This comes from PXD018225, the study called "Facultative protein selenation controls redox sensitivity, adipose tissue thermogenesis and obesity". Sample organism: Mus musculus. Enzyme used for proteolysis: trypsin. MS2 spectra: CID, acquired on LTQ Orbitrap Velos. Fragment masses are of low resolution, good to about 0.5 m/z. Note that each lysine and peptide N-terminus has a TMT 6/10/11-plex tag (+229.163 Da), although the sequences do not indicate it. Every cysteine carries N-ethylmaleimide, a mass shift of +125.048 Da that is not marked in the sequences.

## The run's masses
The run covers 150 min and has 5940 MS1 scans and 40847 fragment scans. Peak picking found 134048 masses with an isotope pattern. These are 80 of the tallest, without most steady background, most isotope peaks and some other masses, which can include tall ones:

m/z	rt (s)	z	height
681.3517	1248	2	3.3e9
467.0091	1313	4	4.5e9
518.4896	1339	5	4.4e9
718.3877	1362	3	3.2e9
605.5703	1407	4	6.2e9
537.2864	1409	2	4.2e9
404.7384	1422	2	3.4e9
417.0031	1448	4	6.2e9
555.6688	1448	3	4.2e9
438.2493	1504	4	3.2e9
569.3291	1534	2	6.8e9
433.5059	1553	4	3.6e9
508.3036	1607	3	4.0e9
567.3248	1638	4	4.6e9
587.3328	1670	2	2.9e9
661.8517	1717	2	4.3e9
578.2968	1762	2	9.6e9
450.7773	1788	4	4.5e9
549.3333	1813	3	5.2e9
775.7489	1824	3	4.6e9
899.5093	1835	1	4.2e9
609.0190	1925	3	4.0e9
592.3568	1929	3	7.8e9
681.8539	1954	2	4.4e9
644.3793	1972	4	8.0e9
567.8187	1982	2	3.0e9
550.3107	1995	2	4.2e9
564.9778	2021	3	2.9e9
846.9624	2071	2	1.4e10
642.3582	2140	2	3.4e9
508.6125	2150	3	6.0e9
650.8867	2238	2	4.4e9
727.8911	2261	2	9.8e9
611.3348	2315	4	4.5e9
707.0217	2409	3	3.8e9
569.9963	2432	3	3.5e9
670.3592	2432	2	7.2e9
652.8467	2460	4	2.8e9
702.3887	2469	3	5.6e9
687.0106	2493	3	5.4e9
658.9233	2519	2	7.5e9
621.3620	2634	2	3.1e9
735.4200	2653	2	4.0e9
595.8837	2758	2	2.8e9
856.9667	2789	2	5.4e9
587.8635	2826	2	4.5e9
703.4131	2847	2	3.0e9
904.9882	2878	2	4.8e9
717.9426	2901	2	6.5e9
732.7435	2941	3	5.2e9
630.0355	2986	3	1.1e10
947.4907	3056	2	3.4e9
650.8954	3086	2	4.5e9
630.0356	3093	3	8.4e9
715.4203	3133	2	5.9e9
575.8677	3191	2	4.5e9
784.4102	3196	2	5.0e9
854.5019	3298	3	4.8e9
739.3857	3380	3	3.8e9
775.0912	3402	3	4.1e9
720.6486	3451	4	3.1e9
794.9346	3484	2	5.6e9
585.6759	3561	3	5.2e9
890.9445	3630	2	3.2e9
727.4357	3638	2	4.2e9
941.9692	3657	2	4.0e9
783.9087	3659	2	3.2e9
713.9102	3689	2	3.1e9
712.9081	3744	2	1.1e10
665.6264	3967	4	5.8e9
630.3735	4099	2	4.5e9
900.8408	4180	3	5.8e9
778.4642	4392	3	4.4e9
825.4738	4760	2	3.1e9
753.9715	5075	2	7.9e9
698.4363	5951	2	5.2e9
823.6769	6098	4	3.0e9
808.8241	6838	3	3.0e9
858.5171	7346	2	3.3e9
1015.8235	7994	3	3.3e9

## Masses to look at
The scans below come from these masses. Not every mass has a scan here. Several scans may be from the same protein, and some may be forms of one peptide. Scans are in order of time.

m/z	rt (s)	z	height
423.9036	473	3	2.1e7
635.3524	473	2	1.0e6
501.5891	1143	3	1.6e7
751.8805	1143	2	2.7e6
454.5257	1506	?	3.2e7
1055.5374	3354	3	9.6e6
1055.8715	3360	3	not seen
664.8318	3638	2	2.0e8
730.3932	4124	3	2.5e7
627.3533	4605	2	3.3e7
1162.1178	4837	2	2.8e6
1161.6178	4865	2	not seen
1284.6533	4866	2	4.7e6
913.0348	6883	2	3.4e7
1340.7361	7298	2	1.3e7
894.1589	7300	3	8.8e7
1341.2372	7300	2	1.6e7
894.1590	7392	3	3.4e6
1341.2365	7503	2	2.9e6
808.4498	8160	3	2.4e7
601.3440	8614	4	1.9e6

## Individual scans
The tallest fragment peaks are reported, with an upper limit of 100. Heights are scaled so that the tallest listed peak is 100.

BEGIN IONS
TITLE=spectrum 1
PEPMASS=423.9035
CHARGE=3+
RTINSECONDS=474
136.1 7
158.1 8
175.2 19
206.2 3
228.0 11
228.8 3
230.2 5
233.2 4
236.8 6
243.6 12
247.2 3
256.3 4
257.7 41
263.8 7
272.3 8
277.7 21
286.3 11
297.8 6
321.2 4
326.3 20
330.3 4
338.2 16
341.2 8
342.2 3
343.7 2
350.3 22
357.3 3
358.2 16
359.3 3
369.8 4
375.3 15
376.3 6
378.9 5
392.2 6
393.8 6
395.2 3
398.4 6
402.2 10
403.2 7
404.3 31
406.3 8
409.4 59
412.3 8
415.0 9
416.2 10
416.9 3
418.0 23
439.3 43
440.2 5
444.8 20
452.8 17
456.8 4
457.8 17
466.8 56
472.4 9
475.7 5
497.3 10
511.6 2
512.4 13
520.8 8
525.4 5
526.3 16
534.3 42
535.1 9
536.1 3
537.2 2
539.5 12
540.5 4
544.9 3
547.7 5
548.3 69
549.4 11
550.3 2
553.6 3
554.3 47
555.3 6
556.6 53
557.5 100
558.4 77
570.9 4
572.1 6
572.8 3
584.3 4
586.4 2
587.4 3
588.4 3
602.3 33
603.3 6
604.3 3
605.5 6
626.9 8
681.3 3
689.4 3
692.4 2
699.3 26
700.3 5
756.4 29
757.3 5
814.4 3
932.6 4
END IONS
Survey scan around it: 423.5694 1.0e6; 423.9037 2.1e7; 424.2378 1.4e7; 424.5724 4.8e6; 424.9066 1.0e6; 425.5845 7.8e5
Peak identities: 136.1 = immonium Y, 158.1 = y1-NH3, 175.2 = y1, 257.7 = b2 2+, 286.3 = b3 2+, 321.2 = y2-NH3, 330.3 = a1, 338.2 = y2, 350.3 = y5 2+, 358.2 = b1, 359.3 = b1 isotope, 416.2 = b5 2+, 418.0 = precursor-H2O 3+, 439.3 = y3, 440.2 = y3 isotope, 456.8 = y7 2+, 457.8 = b6-H2O 2+, 466.8 = b6 2+, 497.3 = b2-NH3, 539.5 = b7-H2O 2+, 548.3 = b7 2+, 554.3 = b3-NH3, 555.3 = b3-NH3 isotope, 602.3 = y4, 603.3 = y4 isotope, 699.3 = y5, 700.3 = y5 isotope, 756.4 = y6, 757.3 = y6 isotope, 932.6 = b6
First choice: QRGPYTYR (very strong, 99%)
From: Platelet glycoprotein 4 (Cd36, Q08857)

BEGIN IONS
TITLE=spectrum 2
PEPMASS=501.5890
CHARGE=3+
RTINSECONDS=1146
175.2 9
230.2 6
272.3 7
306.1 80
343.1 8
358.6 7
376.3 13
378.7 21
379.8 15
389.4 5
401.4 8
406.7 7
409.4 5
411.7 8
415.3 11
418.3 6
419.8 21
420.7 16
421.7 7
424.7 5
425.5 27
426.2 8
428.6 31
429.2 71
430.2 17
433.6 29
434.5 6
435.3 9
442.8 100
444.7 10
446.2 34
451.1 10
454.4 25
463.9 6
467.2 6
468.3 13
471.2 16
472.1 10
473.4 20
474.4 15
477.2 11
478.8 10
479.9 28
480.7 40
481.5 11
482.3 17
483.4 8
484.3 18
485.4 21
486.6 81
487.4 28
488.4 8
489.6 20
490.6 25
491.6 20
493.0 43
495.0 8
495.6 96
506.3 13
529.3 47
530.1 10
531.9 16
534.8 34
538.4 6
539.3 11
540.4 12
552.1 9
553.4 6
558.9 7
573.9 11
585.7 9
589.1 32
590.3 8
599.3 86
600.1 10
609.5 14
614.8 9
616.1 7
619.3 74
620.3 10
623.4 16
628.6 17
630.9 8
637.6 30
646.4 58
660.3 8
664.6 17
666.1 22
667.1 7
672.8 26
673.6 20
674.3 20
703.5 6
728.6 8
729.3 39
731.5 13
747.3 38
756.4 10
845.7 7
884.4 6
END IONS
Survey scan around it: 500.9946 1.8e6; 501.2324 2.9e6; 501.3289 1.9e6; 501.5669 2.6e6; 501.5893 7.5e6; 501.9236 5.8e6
Peak identities: 175.2 = y1, 306.1 = y2, 378.7 = y6 2+, 418.3 = a2, 429.2 = y7 2+, 435.3 = y3, 442.8 = b6 2+, 446.2 = b2, 495.6 = precursor-H2O 3+, 506.3 = y4, 529.3 = y9 2+, 534.8 = b8 2+, 599.3 = b9 2+, 619.3 = y5, 620.3 = y5 isotope, 646.4 = b4, 747.3 = b5, 756.4 = y6, 884.4 = b6
First choice: TDAETHLAEMR (very strong, 99%)
From: Nuclear mitotic apparatus protein 1 (Numa1, E9Q7G0)

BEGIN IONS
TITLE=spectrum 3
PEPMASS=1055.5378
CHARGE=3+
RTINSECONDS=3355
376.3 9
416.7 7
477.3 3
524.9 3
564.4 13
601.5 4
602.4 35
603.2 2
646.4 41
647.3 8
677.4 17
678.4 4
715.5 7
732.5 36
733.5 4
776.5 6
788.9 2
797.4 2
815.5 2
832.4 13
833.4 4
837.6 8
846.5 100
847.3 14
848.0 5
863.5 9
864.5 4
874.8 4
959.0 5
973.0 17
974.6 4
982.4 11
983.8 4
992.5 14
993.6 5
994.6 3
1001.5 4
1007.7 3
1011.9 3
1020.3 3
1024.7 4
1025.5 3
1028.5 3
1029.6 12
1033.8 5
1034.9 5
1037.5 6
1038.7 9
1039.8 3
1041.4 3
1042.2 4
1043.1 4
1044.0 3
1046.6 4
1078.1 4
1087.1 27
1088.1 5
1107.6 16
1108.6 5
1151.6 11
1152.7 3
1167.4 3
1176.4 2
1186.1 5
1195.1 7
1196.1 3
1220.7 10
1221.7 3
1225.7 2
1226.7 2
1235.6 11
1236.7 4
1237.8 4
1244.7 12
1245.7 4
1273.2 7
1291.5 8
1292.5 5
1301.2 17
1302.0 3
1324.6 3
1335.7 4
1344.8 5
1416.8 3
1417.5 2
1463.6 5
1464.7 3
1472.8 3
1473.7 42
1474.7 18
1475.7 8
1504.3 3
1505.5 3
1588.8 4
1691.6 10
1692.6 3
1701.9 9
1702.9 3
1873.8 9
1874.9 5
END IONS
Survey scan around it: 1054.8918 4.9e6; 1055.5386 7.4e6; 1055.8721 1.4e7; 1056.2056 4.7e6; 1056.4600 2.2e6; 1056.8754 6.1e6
Peak identities: 376.3 = y1, 416.7 = b5 2+, 477.3 = y2, 564.4 = y3, 646.4 = b9 2+, 677.4 = y4, 678.4 = y4 isotope, 732.5 = b11 2+, 776.5 = y5, 788.9 = b12 2+, 832.4 = b5, 833.4 = b5 isotope, 846.5 = b13 2+, 863.5 = y6, 864.5 = y6 isotope, 874.8 = b14 2+, 973.0 = b16 2+, 992.5 = y7, 993.6 = y7 isotope, 1029.6 = b17 2+, 1087.1 = b18 2+, 1107.6 = y8, 1108.6 = y8 isotope, 1151.6 = b19 2+, 1195.1 = b20 2+, 1220.7 = y9, 1221.7 = y9 isotope, 1235.6 = b21-H2O 2+, 1244.7 = b21 2+, 1291.5 = b9, 1292.5 = b9 isotope, 1301.2 = b22 2+, 1344.8 = b23 2+, 1416.8 = y11, 1463.6 = b11, 1464.7 = b11 isotope, 1473.7 = y12, 1474.7 = y12 isotope, 1588.8 = y13, 1691.6 = b13, 1692.6 = b13 isotope, 1701.9 = y14, 1702.9 = y14 isotope, 1873.8 = y16, 1874.9 = y16 isotope
First choice: TRTEDSEQDGDLDGPVIDESVLSTK (very strong, 99%)
From: Terminal uridylyltransferase 7 (Tut7, Q5BLK4)

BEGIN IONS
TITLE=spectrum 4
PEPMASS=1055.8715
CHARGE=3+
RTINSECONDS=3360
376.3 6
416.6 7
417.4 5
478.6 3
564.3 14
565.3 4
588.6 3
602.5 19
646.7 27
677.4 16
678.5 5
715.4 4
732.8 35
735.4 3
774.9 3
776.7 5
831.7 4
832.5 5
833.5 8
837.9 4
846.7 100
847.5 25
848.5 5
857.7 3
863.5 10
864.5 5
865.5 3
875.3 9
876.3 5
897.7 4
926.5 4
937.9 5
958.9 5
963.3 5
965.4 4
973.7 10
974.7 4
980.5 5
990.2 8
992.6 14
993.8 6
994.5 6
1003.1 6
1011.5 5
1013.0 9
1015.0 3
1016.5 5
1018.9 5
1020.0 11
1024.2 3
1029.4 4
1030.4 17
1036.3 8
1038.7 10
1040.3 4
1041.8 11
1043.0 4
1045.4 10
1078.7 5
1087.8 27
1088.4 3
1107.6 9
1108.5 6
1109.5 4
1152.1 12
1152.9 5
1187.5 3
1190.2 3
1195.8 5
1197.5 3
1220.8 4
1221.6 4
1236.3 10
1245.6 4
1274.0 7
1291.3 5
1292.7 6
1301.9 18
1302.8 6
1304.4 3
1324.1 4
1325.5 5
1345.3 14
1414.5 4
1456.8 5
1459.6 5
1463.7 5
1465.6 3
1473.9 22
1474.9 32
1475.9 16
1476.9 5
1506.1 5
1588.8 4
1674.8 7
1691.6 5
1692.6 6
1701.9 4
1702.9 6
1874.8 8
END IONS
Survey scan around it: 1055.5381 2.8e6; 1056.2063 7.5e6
Against scan 3, the neutral mass is about 1.00 Da heavier. Shared peaks include that scan's y4, y6, y7, y8, y9, y12, y13 and y14.
Peak identities: 376.3 = y1, 564.3 = y3, 565.3 = y3 isotope, 646.7 = b9 2+, 677.4 = y4, 678.5 = y4 isotope, 732.8 = b11 2+, 832.5 = b5, 846.7 = b13 2+, 863.5 = y6, 864.5 = y6 isotope, 875.3 = b14 2+, 973.7 = b16 2+, 992.6 = y7, 993.8 = y7 isotope, 1030.4 = b17 2+ or b7-H2O, 1087.8 = b18 2+, 1107.6 = y8, 1108.5 = y8 isotope, 1152.1 = b19 2+, 1220.8 = y9, 1236.3 = b21-H2O 2+, 1301.9 = b22 2+, 1345.3 = b23 2+, 1456.8 = y12-NH3, 1473.9 = y12, 1588.8 = y13, 1701.9 = y14
First choice: TRTEDSEQ[+0.9840]DGDLDGPVIDESVLSTK (strong, 90%)
From: Terminal uridylyltransferase 7 (Tut7, Q5BLK4)

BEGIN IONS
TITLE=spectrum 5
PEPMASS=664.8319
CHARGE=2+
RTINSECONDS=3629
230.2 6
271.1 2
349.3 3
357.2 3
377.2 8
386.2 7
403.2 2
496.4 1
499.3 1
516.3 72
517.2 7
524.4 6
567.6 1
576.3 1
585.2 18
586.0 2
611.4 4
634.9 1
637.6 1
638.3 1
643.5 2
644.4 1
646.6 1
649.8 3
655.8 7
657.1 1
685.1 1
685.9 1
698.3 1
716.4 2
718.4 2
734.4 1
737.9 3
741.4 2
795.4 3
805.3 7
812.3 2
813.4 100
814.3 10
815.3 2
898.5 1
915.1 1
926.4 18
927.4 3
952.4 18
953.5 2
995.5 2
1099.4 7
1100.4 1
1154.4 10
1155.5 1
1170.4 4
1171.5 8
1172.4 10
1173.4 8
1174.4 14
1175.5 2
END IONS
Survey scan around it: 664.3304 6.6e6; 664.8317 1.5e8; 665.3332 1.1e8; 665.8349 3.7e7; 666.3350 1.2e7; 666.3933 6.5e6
Peak identities: 349.3 = a1, 377.2 = b1, 386.2 = y2-NH3, 516.3 = y3, 517.2 = y3 isotope, 524.4 = b2, 611.4 = b3, 655.8 = precursor-H2O 2+, 698.3 = b4, 795.4 = b5-H2O, 805.3 = y6, 813.4 = b5, 814.3 = b5 isotope, 926.4 = b6, 927.4 = b6 isotope, 952.4 = y7, 953.5 = y7 isotope, 1154.4 = b7, 1155.5 = b7 isotope
First choice: FFSSDICR (very strong, 99%)
From: Platelet glycoprotein 4 (Cd36, Q08857)

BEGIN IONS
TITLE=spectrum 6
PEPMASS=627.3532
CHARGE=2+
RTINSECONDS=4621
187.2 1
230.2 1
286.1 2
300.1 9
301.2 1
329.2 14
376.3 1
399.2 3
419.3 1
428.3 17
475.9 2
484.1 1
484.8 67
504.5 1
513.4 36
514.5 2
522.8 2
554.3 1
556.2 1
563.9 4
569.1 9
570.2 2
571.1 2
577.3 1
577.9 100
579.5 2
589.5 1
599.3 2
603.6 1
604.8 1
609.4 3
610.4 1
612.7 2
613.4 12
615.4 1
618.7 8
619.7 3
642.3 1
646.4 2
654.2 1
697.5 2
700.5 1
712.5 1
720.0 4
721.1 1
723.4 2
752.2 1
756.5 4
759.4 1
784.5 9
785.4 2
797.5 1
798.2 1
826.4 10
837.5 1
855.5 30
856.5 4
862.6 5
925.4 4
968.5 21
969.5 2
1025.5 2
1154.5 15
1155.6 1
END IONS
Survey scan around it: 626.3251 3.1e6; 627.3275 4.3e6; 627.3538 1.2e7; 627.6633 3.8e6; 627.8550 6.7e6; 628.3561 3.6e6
Peak identities: none
First choice: no peptide assigned

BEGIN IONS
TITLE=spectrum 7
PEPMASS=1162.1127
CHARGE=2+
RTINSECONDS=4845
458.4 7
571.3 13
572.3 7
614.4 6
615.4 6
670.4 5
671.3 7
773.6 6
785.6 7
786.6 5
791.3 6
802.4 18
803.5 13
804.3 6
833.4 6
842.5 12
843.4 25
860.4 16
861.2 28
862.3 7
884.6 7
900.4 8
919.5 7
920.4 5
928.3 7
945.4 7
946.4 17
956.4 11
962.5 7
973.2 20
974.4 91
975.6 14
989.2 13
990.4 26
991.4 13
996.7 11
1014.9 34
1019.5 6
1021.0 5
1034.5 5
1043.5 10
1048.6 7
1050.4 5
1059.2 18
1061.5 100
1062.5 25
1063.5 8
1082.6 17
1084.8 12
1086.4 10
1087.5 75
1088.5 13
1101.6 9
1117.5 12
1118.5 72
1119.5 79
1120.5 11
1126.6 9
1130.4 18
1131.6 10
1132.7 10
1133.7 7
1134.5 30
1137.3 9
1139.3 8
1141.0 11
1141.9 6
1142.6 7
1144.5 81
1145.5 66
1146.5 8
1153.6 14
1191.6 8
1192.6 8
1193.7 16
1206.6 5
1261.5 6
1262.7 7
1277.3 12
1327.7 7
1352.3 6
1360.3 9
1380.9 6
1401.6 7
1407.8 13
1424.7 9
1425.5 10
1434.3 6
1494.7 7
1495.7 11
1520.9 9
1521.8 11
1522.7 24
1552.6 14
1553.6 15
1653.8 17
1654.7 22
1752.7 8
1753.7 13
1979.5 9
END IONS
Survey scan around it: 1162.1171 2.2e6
Peak identities: 458.4 = b2, 571.3 = b3, 670.4 = b4, 900.4 = y10-H2O, 1019.5 = y11, 1034.5 = a8, 1132.7 = y12, 1133.7 = y12 isotope, 1191.6 = b9, 1261.5 = y13, 1424.7 = y14, 1425.5 = y14 isotope, 1495.7 = y15, 1520.9 = b12, 1552.6 = y16, 1553.6 = y16 isotope, 1653.8 = y17, 1654.7 = y17 isotope, 1752.7 = y18
First choice: DLLVTGAYEITDQ[+0.9840]SGGAGGLR (moderate, 70%)
From: Transmembrane emp24 domain-containing protein 10 (Tmed10, Q9D1D4), if the peptide is right

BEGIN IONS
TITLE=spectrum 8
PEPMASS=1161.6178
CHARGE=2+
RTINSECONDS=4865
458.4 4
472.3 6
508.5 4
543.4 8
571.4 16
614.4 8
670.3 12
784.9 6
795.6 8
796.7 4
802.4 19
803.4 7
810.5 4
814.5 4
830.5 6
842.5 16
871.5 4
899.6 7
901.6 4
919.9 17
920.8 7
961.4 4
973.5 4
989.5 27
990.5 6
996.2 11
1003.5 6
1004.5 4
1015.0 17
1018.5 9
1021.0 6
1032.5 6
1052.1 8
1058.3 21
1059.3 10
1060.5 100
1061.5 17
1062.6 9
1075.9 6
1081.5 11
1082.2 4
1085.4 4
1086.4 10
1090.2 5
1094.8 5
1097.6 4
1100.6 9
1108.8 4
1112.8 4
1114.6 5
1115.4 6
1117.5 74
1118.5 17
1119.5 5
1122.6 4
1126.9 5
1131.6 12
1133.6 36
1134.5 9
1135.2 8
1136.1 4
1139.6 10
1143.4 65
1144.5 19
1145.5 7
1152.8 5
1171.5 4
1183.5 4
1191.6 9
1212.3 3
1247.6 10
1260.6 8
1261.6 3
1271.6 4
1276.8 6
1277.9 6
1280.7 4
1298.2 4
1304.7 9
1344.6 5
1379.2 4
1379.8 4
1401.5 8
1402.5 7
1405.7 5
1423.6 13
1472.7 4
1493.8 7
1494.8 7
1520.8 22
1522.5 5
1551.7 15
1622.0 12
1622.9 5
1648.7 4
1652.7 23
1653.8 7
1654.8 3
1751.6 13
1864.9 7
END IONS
Peak identities: 458.4 = b2, 543.4 = a3, 571.4 = b3, 670.3 = b4, 802.4 = y9, 803.4 = y9 isotope, 810.5 = b6-H2O, 871.5 = a7, 899.6 = b7, 989.5 = y20 2+, 1018.5 = y11, 1062.6 = b8, 1114.6 = y12-NH3, 1131.6 = y12, 1191.6 = b9, 1260.6 = y13, 1261.6 = y13 isotope, 1304.7 = b10, 1423.6 = y14, 1520.8 = b12, 1551.7 = y16, 1648.7 = b13, 1652.7 = y17, 1653.8 = y17 isotope, 1864.9 = y19
First choice: DLLVTGAYEITDQSGGAGGLR (very strong, 99%)
From: Transmembrane emp24 domain-containing protein 10 (Tmed10, Q9D1D4)

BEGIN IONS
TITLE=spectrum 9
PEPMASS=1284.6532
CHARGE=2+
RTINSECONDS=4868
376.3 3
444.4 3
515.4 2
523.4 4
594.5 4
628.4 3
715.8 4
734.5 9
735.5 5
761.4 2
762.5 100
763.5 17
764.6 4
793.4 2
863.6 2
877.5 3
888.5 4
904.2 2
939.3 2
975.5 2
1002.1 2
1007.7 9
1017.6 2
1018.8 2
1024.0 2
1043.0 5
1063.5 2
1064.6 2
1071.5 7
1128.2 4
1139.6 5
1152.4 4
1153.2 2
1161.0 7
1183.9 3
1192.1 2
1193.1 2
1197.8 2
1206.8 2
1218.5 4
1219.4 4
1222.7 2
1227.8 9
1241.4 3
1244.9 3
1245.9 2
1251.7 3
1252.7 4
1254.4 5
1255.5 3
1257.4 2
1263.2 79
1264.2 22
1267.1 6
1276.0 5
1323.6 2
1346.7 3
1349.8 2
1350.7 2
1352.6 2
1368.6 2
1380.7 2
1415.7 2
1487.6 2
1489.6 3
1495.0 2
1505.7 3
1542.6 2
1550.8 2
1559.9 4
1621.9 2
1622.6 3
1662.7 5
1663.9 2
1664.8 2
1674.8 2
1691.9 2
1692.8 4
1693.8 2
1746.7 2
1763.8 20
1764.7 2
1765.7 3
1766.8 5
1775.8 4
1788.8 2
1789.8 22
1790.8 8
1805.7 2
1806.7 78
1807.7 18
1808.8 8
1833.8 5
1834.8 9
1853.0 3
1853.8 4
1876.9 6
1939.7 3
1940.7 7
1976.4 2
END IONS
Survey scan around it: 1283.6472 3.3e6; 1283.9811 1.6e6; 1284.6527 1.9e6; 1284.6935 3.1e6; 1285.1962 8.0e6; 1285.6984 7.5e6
Peak identities: 444.4 = b2, 628.4 = b4, 734.5 = y6, 735.5 = y6 isotope, 863.6 = y7, 1227.8 = b10-H2O, 1346.7 = b11, 1415.7 = b12-H2O, 1550.8 = y13, 1765.7 = y16, 1766.8 = y16 isotope, 1833.8 = b16, 1834.8 = y17-H2O, 1853.0 = y17
First choice: DVALSSGSACTSASLEPSYVLR selected as M+1 (strong, 90%)
From: Cysteine desulfurase (Nfs1, Q9Z1J3)

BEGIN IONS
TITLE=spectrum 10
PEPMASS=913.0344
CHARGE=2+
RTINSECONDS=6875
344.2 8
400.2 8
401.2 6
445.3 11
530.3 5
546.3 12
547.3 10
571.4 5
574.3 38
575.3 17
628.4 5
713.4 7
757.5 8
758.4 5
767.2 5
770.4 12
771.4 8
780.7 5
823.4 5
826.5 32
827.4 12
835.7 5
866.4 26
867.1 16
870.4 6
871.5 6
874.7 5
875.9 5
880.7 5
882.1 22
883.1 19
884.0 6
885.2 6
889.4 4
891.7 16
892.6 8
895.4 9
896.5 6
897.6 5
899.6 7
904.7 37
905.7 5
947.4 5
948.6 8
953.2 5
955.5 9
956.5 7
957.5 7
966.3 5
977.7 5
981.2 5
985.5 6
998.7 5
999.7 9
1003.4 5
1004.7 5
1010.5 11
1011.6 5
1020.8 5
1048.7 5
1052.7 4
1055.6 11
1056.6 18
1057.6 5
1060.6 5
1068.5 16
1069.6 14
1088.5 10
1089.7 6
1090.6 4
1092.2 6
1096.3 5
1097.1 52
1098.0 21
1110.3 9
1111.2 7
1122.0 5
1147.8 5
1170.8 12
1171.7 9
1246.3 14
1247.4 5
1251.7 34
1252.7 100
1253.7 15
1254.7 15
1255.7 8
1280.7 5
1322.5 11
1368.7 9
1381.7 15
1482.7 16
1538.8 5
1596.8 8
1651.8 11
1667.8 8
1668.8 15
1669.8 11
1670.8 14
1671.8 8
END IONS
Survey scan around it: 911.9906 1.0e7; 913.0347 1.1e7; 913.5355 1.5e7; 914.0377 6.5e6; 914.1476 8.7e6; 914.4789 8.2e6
Peak identities: 344.2 = b1, 401.2 = y3, 445.3 = b2, 546.3 = a3, 571.4 = y5, 574.3 = b3, 575.3 = b3 isotope, 757.5 = y6, 758.4 = y6 isotope, 770.4 = b5, 827.4 = b6, 870.4 = y7, 955.5 = b7, 956.5 = b7 isotope, 998.7 = y8, 1055.6 = y9, 1068.5 = b8, 1069.6 = b8 isotope, 1251.7 = y11, 1254.7 = b9, 1255.7 = b9 isotope
First choice: NTEPVGQLWLGLLR (very strong, 99%)
From: Terminal uridylyltransferase 7 (Tut7, Q5BLK4)

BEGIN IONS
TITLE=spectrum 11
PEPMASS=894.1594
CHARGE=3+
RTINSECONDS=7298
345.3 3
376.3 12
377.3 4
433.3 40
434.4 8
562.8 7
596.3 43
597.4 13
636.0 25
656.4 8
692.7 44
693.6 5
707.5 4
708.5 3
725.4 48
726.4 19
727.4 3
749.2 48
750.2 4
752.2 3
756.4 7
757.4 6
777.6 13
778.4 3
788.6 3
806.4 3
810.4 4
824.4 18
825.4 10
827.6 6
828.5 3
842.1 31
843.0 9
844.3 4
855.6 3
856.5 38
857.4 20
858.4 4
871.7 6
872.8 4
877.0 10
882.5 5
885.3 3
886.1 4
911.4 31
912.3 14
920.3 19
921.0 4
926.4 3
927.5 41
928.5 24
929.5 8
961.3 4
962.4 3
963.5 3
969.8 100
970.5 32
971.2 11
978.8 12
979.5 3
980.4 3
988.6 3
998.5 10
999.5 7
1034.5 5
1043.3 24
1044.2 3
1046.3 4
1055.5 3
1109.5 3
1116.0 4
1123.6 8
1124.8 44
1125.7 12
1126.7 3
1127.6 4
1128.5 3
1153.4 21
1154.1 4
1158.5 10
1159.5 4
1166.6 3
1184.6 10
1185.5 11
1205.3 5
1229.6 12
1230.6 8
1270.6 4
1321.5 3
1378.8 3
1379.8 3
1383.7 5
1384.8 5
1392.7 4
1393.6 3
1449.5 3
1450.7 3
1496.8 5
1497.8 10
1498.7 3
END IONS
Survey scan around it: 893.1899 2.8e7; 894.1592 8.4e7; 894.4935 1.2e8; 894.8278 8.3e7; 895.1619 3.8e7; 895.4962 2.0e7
Peak identities: 345.3 = b1, 376.3 = y1, 377.3 = y1 isotope, 433.3 = y2, 434.4 = y2 isotope, 596.3 = y3, 597.4 = y3 isotope, 636.0 = b10 2+, 656.4 = b4, 692.7 = b11 2+, 725.4 = y4, 726.4 = y4 isotope, 749.2 = b12 2+, 777.6 = b13 2+, 806.4 = y5-H2O, 824.4 = y5, 825.4 = y5 isotope, 842.1 = b14 2+, 856.5 = b6, 857.4 = b6 isotope, 911.4 = y6, 912.3 = y6 isotope, 920.3 = b16-H2O 2+, 927.5 = b7, 928.5 = b7 isotope, 969.8 = b17-H2O 2+, 978.8 = b17 2+, 998.5 = y7, 999.5 = y7 isotope, 1043.3 = b18 2+, 1109.5 = y8-H2O, 1123.6 = b9, 1124.8 = b19 2+, 1127.6 = y8, 1128.5 = y8 isotope, 1153.4 = b20 2+, 1166.6 = y9-H2O, 1184.6 = y9, 1270.6 = b10, 1383.7 = b11, 1384.8 = b11 isotope, 1496.8 = b12
First choice: DPDVTVAPVFLLGESSVEYGK (very strong, 99%)
From: Fatty acid desaturase 3 (Fads3, Q9JJE7)

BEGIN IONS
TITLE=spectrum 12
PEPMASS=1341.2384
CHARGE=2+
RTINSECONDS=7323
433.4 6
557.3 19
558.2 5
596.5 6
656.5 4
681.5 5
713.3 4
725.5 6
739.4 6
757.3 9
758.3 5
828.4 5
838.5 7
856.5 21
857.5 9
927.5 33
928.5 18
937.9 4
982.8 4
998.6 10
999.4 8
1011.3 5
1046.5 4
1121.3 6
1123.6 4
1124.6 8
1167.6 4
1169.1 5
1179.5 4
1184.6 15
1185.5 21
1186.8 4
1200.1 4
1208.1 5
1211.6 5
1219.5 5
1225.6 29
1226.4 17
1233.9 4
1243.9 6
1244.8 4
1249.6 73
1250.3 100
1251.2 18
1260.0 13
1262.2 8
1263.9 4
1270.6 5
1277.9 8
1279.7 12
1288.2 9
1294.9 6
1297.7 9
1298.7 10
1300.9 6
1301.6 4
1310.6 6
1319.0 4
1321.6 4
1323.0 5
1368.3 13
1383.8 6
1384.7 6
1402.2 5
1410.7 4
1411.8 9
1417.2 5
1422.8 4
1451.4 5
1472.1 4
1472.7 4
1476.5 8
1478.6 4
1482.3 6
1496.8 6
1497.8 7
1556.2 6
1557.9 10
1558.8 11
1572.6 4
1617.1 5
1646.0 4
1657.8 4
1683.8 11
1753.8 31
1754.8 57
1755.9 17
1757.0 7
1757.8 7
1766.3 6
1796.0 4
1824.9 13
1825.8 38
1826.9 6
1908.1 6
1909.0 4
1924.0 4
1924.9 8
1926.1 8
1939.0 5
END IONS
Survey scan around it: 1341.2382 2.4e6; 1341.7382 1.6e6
Peak identities: 433.4 = y2, 557.3 = b3, 558.2 = b3 isotope, 596.5 = y3, 725.5 = y4, 739.4 = b5-H2O, 757.3 = b5, 758.3 = b5 isotope, 828.4 = a6, 838.5 = b6-H2O, 856.5 = b6, 857.5 = b6 isotope, 927.5 = b7, 928.5 = b7 isotope, 998.6 = y7, 999.4 = y7 isotope, 1123.6 = b9, 1167.6 = y9-NH3, 1184.6 = y9, 1270.6 = b10, 1279.7 = y10-H2O, 1297.7 = y10, 1383.8 = b11, 1384.7 = b11 isotope, 1410.7 = y11, 1496.8 = b12, 1557.9 = y12, 1558.8 = y12 isotope, 1753.8 = y14, 1824.9 = y15, 1924.0 = y16
First choice: DPDVTVAPVFLLGESSVEYGK selected as M+1 (very strong, 99%)
From: Fatty acid desaturase 3 (Fads3, Q9JJE7)

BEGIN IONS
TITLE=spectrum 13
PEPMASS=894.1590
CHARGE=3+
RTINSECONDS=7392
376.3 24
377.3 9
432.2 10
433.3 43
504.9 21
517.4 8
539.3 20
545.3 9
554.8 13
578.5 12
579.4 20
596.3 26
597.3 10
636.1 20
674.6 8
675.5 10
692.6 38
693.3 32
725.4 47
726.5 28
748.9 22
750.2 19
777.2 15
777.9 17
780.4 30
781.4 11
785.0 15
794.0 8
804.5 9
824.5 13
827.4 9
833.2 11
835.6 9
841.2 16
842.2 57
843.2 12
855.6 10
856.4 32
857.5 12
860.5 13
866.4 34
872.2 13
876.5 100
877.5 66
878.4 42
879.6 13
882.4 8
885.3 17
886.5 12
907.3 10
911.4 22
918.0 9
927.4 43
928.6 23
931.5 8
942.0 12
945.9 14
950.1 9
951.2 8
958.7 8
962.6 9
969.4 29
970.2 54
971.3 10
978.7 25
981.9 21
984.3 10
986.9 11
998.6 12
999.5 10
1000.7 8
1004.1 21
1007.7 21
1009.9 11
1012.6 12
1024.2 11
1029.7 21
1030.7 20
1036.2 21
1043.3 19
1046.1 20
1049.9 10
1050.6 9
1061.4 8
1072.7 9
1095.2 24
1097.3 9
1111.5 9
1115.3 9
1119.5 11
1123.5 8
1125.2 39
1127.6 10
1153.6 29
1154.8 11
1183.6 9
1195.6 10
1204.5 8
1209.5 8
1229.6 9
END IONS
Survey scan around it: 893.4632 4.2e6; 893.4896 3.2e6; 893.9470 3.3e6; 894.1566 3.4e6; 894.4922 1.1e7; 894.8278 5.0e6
The same precursor as scan 11, but 2 min later. Recurring here: that scan's y1, y2, y3, y4, y5, y6, y7 and y8.
Peak identities: 376.3 = y1, 433.3 = y2, 596.3 = y3, 597.3 = y3 isotope, 692.6 = b11 2+, 725.4 = y4, 726.5 = y4 isotope, 748.9 = b12 2+, 824.5 = y5, 842.2 = b14 2+, 856.4 = b6, 857.5 = b6 isotope, 876.5 = b15-H2O 2+, 911.4 = y6, 927.4 = b7, 928.6 = b7 isotope, 962.6 = y16 2+, 978.7 = b17 2+, 998.6 = y7, 1123.5 = b9, 1127.6 = y8
First choice: DPDVTVAPVFLLGESSVEYGK (very strong, 99%)
From: Fatty acid desaturase 3 (Fads3, Q9JJE7)

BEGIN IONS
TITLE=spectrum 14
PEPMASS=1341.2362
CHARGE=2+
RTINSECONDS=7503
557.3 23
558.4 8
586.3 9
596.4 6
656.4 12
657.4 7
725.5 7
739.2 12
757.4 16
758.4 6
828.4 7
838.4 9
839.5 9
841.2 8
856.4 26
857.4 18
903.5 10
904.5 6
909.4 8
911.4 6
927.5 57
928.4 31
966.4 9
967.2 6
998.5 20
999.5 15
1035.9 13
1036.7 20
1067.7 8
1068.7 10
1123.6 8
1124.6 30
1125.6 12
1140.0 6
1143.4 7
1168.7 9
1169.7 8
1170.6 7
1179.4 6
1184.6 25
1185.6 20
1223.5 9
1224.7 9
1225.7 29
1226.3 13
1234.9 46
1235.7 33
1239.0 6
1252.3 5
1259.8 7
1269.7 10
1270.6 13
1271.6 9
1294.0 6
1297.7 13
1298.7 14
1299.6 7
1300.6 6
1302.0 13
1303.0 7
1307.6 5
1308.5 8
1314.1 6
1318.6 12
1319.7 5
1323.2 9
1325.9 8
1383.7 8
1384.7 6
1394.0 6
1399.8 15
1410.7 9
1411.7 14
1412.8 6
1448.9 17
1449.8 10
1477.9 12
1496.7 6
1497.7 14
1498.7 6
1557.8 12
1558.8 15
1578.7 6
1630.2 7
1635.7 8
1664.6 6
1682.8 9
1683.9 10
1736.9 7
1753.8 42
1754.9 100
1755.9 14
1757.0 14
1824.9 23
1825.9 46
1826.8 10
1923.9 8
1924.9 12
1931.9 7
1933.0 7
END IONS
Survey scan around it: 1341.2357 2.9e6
Peak identities: 557.3 = b3, 558.4 = b3 isotope, 596.4 = y3, 656.4 = b4, 725.5 = y4, 757.4 = b5, 758.4 = b5 isotope, 828.4 = a6, 838.4 = b6-H2O, 856.4 = b6, 857.4 = b6 isotope, 909.4 = b7-H2O, 911.4 = y6, 927.5 = b7, 928.4 = b7 isotope, 998.5 = y7, 999.5 = y7 isotope, 1123.6 = b9, 1168.7 = y20 2+, 1184.6 = y9, 1185.6 = y9 isotope, 1270.6 = b10, 1271.6 = b10 isotope, 1297.7 = y10, 1383.7 = b11, 1384.7 = b11 isotope, 1410.7 = y11, 1496.7 = b12, 1557.8 = y12, 1558.8 = y12 isotope, 1682.8 = b14, 1683.9 = b14 isotope, 1736.9 = y14-NH3, 1753.8 = y14, 1824.9 = y15, 1923.9 = y16, 1924.9 = y16 isotope
First choice: DPDVTVAPVFLLGESSVEYGK selected as M+1 (very strong, 99%)
From: Fatty acid desaturase 3 (Fads3, Q9JJE7)

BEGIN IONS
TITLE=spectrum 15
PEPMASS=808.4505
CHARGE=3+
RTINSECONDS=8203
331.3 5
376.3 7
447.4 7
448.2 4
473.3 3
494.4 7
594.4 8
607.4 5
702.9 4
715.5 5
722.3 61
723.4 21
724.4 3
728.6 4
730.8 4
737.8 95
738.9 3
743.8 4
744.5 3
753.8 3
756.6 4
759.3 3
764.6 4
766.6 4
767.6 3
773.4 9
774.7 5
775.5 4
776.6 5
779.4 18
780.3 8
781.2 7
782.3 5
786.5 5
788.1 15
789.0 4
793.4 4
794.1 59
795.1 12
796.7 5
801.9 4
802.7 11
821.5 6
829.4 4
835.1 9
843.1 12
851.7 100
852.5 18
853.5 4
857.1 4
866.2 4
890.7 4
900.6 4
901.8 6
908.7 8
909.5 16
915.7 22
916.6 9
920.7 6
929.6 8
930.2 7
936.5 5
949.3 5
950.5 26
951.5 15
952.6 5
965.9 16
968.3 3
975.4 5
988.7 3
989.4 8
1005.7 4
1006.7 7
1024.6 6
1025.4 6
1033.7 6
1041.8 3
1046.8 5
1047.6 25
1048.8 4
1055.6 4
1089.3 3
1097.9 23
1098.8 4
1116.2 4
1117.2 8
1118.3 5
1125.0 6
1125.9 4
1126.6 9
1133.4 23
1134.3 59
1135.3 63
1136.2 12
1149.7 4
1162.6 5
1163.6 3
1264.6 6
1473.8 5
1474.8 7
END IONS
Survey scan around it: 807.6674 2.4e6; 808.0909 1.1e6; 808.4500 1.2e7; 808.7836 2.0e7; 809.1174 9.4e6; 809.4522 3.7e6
Peak identities: none
First choice: no peptide assigned

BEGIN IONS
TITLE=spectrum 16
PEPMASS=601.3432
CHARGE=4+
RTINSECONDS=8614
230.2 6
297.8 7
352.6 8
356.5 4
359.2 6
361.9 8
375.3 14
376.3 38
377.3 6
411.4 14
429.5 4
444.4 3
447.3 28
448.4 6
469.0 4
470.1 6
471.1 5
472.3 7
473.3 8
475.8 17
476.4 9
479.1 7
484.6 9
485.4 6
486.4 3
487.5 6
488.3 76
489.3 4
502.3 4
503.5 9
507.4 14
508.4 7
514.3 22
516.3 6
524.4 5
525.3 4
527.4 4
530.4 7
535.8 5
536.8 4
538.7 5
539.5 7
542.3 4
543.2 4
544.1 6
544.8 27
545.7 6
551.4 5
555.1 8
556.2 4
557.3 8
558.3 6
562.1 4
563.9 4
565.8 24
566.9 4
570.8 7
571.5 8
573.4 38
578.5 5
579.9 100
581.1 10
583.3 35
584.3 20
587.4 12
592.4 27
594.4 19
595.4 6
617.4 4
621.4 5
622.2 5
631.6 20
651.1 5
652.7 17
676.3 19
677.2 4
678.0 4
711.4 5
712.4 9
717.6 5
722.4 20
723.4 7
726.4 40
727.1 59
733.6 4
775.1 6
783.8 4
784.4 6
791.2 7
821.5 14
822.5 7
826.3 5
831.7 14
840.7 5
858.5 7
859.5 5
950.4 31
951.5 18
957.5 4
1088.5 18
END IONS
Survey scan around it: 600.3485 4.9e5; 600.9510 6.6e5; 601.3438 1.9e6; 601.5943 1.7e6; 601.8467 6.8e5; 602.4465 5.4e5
Peak identities: 359.2 = y1-NH3, 361.9 = y4 2+ or b4 2+, 376.3 = y1, 377.3 = y1 isotope, 411.4 = b5 2+, 447.3 = y2, 448.4 = y2 isotope, 475.8 = b6 2+, 570.8 = y8 2+, 594.4 = y3, 595.4 = y3 isotope, 621.4 = y9 2+, 631.6 = b9 2+, 722.4 = y4 or b4, 726.4 = y11 2+, 821.5 = b5, 822.5 = b5 isotope, 831.7 = b13-H2O 2+ or y13-H2O 2+, 950.4 = b6, 951.5 = b6 isotope
First choice: TYLDVEPITGFTLQFAK selected as M+1 (very strong, 99%)
From: Platelet glycoprotein 4 (Cd36, Q08857)

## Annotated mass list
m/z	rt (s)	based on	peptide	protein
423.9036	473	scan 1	QRGPYTYR	Cd36
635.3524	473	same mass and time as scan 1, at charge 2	QRGPYTYR	Cd36
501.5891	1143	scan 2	TDAETHLAEMR	Numa1
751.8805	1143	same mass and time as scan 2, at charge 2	TDAETHLAEMR	Numa1
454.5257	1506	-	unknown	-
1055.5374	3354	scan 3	TRTEDSEQDGDLDGPVIDESVLSTK	Tut7
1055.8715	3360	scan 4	TRTEDSEQ[+0.9840]DGDLDGPVIDESVLSTK	Tut7
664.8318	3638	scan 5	FFSSDICR	Cd36
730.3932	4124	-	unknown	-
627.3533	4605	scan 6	unknown	-
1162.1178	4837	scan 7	DLLVTGAYEITDQ[+0.9840]SGGAGGLR (uncertain)	Tmed10, if the peptide is right
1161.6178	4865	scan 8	DLLVTGAYEITDQSGGAGGLR	Tmed10
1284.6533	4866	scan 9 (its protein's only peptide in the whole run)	DVALSSGSACTSASLEPSYVLR selected as M+1	Nfs1 (rests on one peptide)
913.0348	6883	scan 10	NTEPVGQLWLGLLR	Tut7
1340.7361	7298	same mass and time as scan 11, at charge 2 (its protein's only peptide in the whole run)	DPDVTVAPVFLLGESSVEYGK	Fads3 (rests on one peptide)
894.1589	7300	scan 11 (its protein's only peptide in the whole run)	DPDVTVAPVFLLGESSVEYGK	Fads3 (rests on one peptide)
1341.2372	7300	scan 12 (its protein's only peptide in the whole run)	DPDVTVAPVFLLGESSVEYGK selected as M+1	Fads3 (rests on one peptide)
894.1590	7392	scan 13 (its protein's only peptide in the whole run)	DPDVTVAPVFLLGESSVEYGK	Fads3 (rests on one peptide)
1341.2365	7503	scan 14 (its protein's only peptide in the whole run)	DPDVTVAPVFLLGESSVEYGK selected as M+1	Fads3 (rests on one peptide)
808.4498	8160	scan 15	unknown	-
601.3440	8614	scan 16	TYLDVEPITGFTLQFAK selected as M+1	Cd36

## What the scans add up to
- Scans 1, 5 and 16: 3 peptides of Platelet glycoprotein 4 (Cd36, Q08857). These scans cover residues 87-94, 266-273 and 369-385 of its 472 residues.
- Scans 3, 4 and 10: 2 peptides of Terminal uridylyltransferase 7 (Tut7, Q5BLK4). These scans cover residues 188-212 and 1226-1239 of its 1491 residues.